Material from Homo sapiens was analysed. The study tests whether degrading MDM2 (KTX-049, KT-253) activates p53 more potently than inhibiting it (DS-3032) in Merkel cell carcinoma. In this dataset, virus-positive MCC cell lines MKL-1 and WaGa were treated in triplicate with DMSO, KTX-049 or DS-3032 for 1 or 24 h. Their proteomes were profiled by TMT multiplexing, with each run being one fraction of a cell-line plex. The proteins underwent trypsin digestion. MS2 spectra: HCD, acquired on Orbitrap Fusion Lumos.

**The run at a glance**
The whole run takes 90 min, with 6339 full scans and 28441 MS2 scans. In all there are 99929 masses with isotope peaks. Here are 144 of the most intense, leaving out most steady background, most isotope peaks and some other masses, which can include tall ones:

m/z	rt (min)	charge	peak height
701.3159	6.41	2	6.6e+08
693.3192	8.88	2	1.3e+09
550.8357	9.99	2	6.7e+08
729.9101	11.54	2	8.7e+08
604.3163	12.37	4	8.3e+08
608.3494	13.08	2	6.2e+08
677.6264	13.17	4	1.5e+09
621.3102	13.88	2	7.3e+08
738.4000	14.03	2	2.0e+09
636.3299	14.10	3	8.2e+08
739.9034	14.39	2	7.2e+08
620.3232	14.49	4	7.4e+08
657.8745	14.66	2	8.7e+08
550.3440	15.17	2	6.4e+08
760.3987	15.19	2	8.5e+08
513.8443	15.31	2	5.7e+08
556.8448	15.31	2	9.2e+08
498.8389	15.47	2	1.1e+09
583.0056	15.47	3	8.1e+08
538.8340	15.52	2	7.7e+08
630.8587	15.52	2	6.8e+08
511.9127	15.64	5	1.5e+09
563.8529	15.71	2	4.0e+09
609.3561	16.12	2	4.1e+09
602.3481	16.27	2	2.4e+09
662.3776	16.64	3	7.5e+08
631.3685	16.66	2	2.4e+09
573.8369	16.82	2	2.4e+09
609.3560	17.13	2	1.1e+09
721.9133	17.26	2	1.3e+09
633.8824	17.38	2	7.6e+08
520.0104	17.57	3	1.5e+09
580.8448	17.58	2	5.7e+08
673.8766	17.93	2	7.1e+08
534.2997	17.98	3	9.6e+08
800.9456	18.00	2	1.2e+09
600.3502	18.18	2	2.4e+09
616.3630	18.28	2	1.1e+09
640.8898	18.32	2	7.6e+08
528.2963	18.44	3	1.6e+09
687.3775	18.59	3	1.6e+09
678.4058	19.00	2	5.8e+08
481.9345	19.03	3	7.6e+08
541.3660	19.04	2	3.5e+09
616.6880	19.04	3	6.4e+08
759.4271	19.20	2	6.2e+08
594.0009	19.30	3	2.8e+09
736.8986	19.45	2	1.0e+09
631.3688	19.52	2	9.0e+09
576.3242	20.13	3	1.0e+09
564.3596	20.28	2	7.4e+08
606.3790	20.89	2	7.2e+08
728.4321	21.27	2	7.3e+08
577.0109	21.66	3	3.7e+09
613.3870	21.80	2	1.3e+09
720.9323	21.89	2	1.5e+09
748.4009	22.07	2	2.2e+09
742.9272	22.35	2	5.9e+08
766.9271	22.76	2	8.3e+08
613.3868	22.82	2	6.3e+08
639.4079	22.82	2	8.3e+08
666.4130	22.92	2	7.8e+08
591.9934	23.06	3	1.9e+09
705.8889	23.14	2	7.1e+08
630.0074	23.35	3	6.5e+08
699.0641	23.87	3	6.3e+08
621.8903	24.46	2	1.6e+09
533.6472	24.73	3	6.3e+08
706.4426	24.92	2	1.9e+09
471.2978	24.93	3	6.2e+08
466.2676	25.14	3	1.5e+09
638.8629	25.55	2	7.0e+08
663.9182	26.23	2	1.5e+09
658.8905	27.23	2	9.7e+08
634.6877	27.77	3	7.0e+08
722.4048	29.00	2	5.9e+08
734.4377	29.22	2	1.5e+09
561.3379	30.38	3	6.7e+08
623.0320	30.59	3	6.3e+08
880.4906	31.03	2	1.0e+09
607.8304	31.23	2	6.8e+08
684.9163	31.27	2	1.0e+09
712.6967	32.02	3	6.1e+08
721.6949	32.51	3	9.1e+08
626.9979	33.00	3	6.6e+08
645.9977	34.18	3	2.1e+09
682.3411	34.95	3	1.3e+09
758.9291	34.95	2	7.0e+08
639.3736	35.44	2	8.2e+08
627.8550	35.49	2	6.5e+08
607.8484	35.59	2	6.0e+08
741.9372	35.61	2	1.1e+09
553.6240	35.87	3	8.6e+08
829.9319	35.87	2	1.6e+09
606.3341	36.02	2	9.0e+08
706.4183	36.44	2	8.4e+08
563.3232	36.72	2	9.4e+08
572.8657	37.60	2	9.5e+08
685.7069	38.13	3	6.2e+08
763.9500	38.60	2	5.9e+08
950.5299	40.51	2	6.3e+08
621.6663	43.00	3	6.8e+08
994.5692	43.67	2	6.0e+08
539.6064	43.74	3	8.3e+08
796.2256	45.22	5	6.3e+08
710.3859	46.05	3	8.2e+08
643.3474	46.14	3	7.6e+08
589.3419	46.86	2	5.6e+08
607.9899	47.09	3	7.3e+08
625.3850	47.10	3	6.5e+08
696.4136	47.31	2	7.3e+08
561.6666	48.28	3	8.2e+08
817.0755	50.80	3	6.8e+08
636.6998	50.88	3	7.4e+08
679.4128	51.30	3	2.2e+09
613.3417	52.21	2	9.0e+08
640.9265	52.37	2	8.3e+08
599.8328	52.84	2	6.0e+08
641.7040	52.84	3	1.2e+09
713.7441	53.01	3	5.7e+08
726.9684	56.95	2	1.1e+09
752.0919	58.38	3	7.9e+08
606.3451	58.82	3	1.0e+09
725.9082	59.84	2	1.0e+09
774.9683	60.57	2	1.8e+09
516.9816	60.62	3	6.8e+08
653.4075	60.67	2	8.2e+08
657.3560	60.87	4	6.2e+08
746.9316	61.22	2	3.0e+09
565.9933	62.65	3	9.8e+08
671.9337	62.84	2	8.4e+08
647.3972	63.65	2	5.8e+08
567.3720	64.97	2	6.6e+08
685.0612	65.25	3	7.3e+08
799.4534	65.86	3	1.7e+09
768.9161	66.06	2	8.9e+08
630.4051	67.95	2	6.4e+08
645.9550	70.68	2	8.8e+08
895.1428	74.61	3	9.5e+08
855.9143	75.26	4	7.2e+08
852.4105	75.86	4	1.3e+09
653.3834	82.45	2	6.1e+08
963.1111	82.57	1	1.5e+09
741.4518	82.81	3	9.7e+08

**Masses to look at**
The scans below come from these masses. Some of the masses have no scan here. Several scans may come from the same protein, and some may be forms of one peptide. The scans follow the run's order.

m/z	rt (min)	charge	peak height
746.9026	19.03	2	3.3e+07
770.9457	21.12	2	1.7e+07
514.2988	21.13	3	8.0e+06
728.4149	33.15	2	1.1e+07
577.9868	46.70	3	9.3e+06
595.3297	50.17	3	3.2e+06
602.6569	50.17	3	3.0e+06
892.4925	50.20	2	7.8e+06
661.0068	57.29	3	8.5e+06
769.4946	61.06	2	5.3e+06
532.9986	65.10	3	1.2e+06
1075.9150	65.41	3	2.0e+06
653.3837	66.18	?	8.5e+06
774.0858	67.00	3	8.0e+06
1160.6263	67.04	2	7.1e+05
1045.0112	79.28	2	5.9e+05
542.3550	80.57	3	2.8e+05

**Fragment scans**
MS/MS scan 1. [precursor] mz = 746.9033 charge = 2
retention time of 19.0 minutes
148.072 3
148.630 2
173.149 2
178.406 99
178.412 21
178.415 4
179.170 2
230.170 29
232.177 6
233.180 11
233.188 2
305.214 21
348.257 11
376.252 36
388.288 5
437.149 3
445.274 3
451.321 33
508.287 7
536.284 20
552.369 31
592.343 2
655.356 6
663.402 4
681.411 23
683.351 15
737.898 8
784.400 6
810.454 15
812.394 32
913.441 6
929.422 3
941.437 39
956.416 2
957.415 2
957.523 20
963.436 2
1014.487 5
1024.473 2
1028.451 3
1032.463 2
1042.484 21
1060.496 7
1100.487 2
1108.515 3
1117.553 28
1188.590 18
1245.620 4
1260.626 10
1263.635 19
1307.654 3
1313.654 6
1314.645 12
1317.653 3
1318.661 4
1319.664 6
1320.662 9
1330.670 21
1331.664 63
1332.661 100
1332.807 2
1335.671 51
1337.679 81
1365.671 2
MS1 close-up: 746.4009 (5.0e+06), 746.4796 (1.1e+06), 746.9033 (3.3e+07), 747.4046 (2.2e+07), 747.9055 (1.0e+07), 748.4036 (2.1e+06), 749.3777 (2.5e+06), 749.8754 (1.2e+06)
Putative IDs: {"(+304.21)-AC(+57.02)FEETK(+304.21)": "confident"}
Ions assigned:
305.214 cleaved tag
348.257 a1
376.252 b1
437.149 internal C(+57.02)FE
451.321 y1
508.287 a2
536.284 b2
552.369 y2
655.356 a3
663.402 y3-H2O
681.411 y3
683.351 b3
737.898 prec-H2O++
784.400 a4
810.454 y4
812.394 b4
913.441 a5
941.437 b5
957.523 y5
1014.487 a6
1024.473 b6-H2O
1042.484 b6
1117.553 y6

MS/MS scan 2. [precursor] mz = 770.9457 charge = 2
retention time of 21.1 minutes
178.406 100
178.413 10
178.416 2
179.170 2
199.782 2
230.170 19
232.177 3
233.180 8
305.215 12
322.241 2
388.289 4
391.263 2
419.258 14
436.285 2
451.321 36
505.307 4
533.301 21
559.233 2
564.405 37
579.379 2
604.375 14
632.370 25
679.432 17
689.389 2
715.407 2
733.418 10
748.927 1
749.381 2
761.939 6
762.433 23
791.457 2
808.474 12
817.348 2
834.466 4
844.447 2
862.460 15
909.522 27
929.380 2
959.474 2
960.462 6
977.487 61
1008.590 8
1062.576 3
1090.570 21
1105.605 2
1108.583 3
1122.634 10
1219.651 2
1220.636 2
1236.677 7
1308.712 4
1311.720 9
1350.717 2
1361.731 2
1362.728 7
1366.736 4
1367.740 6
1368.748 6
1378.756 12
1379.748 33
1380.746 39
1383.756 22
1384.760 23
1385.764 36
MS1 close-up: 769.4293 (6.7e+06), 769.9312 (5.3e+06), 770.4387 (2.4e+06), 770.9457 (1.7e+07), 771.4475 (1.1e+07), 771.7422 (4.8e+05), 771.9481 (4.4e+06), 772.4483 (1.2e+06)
Putative IDs: {"(+304.21)-NNVTEDIK(+304.21)": "confident"}
Ions assigned:
305.215 cleaved tag
391.263 a1
419.258 b1
451.321 y1
505.307 a2
533.301 b2
564.405 y2
604.375 a3
632.370 b3
679.432 y3
715.407 b4-H2O
733.418 b4
761.939 prec-H2O++
762.433 prec-NH3++
808.474 y4
834.466 a5
844.447 b5-H2O
862.460 b5
909.522 y5
959.474 b6-H2O
960.462 b6-NH3
977.487 b6
1008.590 y6
1062.576 a7
1090.570 b7
1105.605 y7-NH3
1122.634 y7

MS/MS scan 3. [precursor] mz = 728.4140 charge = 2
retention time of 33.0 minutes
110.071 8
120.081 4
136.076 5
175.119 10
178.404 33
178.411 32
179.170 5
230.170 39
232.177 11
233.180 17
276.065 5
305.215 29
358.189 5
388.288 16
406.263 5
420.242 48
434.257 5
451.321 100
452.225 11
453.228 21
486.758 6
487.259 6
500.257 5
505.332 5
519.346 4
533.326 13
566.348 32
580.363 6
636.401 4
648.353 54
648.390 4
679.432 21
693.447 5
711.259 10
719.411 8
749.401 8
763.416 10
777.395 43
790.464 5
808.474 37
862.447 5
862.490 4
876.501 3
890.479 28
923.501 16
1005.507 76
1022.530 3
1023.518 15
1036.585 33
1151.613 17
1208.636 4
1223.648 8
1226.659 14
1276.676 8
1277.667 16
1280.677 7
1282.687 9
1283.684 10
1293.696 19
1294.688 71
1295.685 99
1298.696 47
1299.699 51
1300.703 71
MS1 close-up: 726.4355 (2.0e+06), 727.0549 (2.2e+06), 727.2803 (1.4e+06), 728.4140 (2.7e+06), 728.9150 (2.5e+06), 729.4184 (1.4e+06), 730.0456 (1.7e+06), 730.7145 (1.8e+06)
Putative IDs: {"(+304.21)-DLDELDK(+304.21)": "confident"}
Ions assigned:
305.215 cleaved tag
420.242 b1
451.321 y1
505.332 a2
533.326 b2
566.348 y2
648.353 b3
679.432 y3
719.411 prec-H2O++
749.401 a4
777.395 b4
790.464 y4-H2O
808.474 y4
862.490 a5
890.479 b5
923.501 y5
1005.507 b6
1036.585 y6
Further peaks fit a co-eluting peptide: (+304.21)-TLEDIEK(+304.21) (2+), giving b2 519.346, y2 580.363, b3 648.390, y3 693.447, b4 763.416, b5 876.501

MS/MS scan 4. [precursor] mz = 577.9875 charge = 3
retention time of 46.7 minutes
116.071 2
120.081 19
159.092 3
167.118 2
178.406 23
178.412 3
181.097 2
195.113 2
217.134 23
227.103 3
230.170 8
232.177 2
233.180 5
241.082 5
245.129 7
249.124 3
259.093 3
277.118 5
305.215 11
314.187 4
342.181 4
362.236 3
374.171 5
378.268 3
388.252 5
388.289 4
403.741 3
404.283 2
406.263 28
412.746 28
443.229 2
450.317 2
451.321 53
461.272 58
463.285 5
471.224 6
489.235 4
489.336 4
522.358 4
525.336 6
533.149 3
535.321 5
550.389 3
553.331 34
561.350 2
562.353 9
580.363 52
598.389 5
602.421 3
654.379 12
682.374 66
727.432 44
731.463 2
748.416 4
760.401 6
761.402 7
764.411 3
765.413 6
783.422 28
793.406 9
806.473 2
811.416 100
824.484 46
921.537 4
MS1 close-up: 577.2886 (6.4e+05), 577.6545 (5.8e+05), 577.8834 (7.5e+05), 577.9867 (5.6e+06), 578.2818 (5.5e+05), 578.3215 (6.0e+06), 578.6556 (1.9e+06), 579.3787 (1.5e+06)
Putative IDs: {"(+304.21)-TFEEPPFEK(+304.21)": "confident"}
Ions assigned:
120.081 imm F
167.118 internal PP-CO
195.113 internal PP
217.134 internal PF-CO
227.103 internal EP
241.082 internal EE-H2O
245.129 internal PF
249.124 internal FE-CO
259.093 internal EE
277.118 internal FE
305.215 cleaved tag
342.181 internal PPF
374.171 internal PFE
378.268 a1
403.741 y4-H2O++
406.263 b1
412.746 y4++
451.321 y1
461.272 y5++
471.224 internal EPPF
525.336 a2
535.321 b2-H2O
553.331 b2
562.353 y2-H2O
580.363 y2
654.379 a3
682.374 b3
727.432 y3
783.422 a4
793.406 b4-H2O
806.473 y4-H2O
811.416 b4
824.484 y4
921.537 y5

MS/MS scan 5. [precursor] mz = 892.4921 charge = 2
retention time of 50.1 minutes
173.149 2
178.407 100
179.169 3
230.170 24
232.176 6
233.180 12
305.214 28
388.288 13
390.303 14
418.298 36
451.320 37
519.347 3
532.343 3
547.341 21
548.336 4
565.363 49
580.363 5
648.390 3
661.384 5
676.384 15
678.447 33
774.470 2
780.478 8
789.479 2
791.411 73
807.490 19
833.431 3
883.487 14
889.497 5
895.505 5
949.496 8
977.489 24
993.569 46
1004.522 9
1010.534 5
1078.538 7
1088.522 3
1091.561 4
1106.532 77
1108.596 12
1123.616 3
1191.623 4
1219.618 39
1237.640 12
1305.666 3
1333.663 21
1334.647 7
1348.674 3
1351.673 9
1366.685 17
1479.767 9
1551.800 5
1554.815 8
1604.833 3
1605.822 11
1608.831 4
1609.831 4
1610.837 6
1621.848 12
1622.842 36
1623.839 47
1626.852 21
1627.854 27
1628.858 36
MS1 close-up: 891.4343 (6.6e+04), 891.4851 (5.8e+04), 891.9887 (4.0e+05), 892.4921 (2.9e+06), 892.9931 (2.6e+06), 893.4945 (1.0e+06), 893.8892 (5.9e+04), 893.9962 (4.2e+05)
Putative IDs: {"(+304.21)-LEEDWEINK(+304.21)": "confident"}
Ions assigned:
305.214 cleaved tag
390.303 a1
418.298 b1
451.320 y1
519.347 a2
547.341 b2
548.336 y2-NH3
565.363 y2
648.390 a3
676.384 b3
678.447 y3
789.479 y4-H2O
791.411 b4
807.490 y4
883.487 prec-H2O++
949.496 a5
977.489 b5
993.569 y5
1078.538 a6
1088.522 b6-H2O
1091.561 y6-NH3
1106.532 b6
1108.596 y6
1191.623 a7
1219.618 b7
1237.640 y7
1305.666 a8
1333.663 b8
1348.674 y8-H2O
1366.685 y8

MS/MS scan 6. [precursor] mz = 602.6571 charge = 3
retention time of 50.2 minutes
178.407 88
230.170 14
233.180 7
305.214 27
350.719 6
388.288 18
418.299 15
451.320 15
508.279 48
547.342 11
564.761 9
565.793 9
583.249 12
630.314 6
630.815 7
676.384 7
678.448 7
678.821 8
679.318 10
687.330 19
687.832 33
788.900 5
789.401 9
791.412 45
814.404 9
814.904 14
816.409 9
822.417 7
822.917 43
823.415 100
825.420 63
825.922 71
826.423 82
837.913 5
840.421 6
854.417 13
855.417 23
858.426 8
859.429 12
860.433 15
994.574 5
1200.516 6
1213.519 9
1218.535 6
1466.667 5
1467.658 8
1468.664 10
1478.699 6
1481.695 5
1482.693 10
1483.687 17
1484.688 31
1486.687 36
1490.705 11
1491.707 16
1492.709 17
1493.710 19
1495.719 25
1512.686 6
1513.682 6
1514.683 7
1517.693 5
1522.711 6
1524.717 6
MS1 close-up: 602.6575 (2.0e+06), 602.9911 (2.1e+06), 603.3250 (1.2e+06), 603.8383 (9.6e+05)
Putative IDs: {"(+304.21)-LEEDWEINK(+304.21) plus a sodium ion in place of a proton (+21.982 Da), site not determined": "possible"}
Ions assigned:
305.214 cleaved tag
418.299 b1
451.320 y1
508.279 y5++
547.342 b2
565.793 y6++
630.314 y7++
630.815 y7++ isotope
676.384 b3
678.448 y3
791.412 b4

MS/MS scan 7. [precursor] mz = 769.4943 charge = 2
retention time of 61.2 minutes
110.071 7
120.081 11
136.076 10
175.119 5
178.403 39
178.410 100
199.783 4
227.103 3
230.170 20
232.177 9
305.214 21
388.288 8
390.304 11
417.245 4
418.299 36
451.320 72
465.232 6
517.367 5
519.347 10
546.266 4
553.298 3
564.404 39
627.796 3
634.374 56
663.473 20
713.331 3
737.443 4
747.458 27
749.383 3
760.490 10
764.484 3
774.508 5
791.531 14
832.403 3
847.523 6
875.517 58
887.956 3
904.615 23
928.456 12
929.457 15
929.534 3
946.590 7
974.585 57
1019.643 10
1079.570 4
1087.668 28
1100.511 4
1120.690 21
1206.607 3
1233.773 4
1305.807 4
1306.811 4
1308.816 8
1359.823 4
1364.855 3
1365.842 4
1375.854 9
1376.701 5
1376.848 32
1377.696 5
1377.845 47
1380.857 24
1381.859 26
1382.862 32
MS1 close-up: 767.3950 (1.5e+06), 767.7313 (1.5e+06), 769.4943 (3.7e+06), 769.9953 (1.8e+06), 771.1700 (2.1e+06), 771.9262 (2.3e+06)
Putative IDs: {"(+304.21)-LTDLQVIK(+304.21)": "confident"}
Ions assigned:
305.214 cleaved tag
390.304 a1
418.299 b1
451.320 y1
519.347 b2
564.404 y2
634.374 b3
663.473 y3
747.458 b4
760.490 prec-H2O++
774.508 y4-NH3
791.531 y4
847.523 a5
875.517 b5
904.615 y5
946.590 a6
974.585 b6
1019.643 y6
1087.668 b7
1120.690 y7

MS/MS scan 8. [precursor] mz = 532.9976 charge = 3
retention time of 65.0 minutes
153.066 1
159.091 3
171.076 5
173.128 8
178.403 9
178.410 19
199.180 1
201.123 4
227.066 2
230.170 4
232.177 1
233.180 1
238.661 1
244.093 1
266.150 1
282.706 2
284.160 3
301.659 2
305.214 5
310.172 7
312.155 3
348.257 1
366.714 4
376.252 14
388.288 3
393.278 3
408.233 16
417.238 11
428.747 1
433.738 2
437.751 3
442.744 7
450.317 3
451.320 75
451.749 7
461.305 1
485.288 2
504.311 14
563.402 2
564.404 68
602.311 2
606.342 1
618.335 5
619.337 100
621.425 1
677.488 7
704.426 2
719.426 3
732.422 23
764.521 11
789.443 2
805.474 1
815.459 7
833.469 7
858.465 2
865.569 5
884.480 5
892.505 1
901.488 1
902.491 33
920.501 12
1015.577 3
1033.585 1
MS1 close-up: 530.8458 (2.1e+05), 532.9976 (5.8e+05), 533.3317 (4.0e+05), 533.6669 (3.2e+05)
Putative IDs: {"(+304.21)-AQDLTSLLK(+304.21)": "confident"}
Ions assigned:
173.128 internal SL-CO
201.123 internal SL
244.093 internal QD
282.706 y2++
305.214 cleaved tag
348.257 a1
376.252 b1
451.320 y1
504.311 b2
564.404 y2
602.311 b3-NH3
619.337 b3
677.488 y3
704.426 a4
732.422 b4
764.521 y4
805.474 a5
815.459 b5-H2O
833.469 b5
865.569 y5
892.505 a6
902.491 b6-H2O
920.501 b6
1015.577 b7-H2O
1033.585 b7

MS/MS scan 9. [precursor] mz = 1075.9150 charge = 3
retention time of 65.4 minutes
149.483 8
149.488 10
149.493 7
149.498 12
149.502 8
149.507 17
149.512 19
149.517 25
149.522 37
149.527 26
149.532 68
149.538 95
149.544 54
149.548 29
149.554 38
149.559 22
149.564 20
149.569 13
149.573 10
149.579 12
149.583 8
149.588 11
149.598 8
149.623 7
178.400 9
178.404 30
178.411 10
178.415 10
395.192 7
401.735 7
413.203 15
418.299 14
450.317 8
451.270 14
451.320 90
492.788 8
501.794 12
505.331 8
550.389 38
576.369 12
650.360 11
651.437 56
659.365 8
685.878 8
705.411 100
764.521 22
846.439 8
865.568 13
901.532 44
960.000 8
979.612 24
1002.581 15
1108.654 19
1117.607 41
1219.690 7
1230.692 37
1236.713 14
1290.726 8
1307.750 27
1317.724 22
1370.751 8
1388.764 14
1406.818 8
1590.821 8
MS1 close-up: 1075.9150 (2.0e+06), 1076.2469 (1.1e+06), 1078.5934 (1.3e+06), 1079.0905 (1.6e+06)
Putative IDs: {"(+304.21)-LSAEPVTDLSASDTQVAQENTLTVK(+304.21)": "confident"}
Ions assigned:
413.203 internal PVTD
418.299 b1
451.320 y1
505.331 b2
550.389 y2
576.369 b3
651.437 y3
705.411 b4
764.521 y4
865.568 y5
901.532 b6
979.612 y6
1002.581 b7
1108.654 y7
1117.607 b8
1219.690 y8-NH3
1230.692 b9
1236.713 y8
1290.726 y9-NH3
1307.750 y9
1317.724 b10
1370.751 b11-H2O
1388.764 b11
1406.818 y10
1590.821 b13

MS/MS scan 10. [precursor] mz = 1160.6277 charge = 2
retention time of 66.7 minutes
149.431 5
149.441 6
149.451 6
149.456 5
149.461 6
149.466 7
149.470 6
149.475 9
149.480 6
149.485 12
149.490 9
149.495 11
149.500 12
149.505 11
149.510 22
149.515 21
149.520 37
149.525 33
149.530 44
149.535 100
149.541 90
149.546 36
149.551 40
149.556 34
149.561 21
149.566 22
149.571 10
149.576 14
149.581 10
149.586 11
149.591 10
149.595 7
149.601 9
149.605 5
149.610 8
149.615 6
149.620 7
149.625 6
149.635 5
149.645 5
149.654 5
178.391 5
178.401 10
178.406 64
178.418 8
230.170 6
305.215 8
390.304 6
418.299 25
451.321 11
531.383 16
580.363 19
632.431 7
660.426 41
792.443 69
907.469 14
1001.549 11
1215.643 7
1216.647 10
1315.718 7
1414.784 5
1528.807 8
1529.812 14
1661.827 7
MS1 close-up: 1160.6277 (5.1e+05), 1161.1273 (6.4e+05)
Putative IDs: {"(+304.21)-LLEPEDVDVVDPDEK(+304.21)": "confident"}
Ions assigned:
305.215 cleaved tag
390.304 a1
418.299 b1
451.321 y1
531.383 b2
580.363 y2
632.431 a3
660.426 b3
792.443 y4
907.469 y5
1001.549 b6
1215.643 b8
1216.647 b8 isotope
1528.807 b11
1529.812 b11 isotope

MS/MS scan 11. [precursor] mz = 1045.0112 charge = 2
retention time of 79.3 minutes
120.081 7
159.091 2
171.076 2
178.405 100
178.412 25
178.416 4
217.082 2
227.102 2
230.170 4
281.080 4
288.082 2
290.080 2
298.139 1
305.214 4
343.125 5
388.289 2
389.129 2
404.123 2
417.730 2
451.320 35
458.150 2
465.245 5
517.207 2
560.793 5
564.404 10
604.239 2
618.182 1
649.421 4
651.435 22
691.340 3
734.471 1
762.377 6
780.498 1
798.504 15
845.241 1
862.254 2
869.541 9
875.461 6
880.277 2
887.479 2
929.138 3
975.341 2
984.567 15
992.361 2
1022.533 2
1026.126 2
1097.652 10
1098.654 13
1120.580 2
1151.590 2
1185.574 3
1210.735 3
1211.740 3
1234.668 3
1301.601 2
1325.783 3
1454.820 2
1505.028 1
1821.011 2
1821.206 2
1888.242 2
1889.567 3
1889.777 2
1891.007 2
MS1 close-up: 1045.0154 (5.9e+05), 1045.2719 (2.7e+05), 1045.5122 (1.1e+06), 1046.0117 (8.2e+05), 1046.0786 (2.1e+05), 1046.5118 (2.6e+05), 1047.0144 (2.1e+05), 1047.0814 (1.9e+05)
Putative IDs: {"GDDTSC(+57.02)ENLLDAFSIK(+304.21)": "confident"}
Ions assigned:
120.081 imm F
288.082 b3
305.214 cleaved tag
389.129 b4
404.123 internal C(+57.02)EN
451.320 y1
458.150 b5-H2O
517.207 internal C(+57.02)ENL
564.404 y2
618.182 b6-H2O
651.435 y3
780.498 y4-H2O
798.504 y4
862.254 b8-NH3
869.541 y5
975.341 b9-NH3
984.567 y6
992.361 b9
1097.652 y7
1098.654 y7 isotope
1210.735 y8
1211.740 y8 isotope

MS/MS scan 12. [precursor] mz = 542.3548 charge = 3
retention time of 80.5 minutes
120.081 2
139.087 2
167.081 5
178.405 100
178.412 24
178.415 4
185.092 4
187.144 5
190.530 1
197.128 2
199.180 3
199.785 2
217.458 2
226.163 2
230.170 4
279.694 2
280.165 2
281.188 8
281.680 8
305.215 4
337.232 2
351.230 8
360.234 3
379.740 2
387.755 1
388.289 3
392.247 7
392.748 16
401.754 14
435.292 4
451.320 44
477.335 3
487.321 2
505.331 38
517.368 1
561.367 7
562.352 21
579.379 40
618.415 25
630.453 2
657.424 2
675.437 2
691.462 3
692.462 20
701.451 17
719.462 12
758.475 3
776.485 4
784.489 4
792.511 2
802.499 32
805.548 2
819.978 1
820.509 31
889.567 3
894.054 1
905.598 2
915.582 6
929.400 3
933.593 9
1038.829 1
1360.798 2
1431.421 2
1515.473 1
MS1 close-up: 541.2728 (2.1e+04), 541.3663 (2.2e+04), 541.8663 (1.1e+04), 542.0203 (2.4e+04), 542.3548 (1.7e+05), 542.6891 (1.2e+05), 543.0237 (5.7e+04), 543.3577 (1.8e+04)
Putative IDs: {"(+304.21)-SILTTLIQK(+304.21)": "confident"}
Ions assigned:
226.163 y1++
281.680 y2-NH3++
305.215 cleaved tag
392.247 b1
451.320 y1
477.335 a2
487.321 b2-H2O
505.331 b2
561.367 y2-H2O
562.352 y2-NH3
579.379 y2
618.415 b3
675.437 y3-NH3
692.462 y3
701.451 b4-H2O
719.462 b4
792.511 a5
802.499 b5-H2O
805.548 y4
820.509 b5
889.567 y5-NH3
905.598 a6
915.582 b6-H2O
933.593 b6

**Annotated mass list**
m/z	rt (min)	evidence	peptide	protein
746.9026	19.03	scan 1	(+304.21)-AC(+57.02)FEETK(+304.21)	SYNE2
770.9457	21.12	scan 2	(+304.21)-NNVTEDIK(+304.21)	SYNE2
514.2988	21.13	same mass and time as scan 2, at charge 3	(+304.21)-NNVTEDIK(+304.21)	SYNE2
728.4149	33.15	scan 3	(+304.21)-DLDELDK(+304.21)	SYNE2
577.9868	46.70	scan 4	(+304.21)-TFEEPPFEK(+304.21)	SYNE2
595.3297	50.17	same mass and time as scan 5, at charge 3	(+304.21)-LEEDWEINK(+304.21)	SYNE2
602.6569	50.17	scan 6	(+304.21)-LEEDWEINK(+304.21) and a sodium ion in place of a proton (+21.982 Da), position not fixed by the fragments (only a guess)	SYNE2, if the peptide is right
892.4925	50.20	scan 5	(+304.21)-LEEDWEINK(+304.21)	SYNE2
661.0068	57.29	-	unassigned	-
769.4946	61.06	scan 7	(+304.21)-LTDLQVIK(+304.21)	SYNE2
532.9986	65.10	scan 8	(+304.21)-AQDLTSLLK(+304.21)	SYNE2
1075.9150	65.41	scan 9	(+304.21)-LSAEPVTDLSASDTQVAQENTLTVK(+304.21)	SYNE2
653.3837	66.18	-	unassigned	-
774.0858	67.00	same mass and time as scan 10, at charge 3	(+304.21)-LLEPEDVDVVDPDEK(+304.21)	SYNE2
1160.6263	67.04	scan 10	(+304.21)-LLEPEDVDVVDPDEK(+304.21)	SYNE2
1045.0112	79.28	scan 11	GDDTSC(+57.02)ENLLDAFSIK(+304.21)	SYNE2
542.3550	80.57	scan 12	(+304.21)-SILTTLIQK(+304.21)	SYNE2

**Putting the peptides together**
- Scans 1, 2, 3, 4, 5, 7, 8, 9, 10, 11 and 12: 11 peptides of Nesprin-2 (SYNE2, Q8WXH0). These scans cover residues 258-272, 355-361, 600-606, 905-912, 1156-1163, 1337-1361, 1394-1409, 1545-1553, 1610-1618, 2192-2200 and 2399-2407 of its 6885 residues. Scan 6 may belong here too.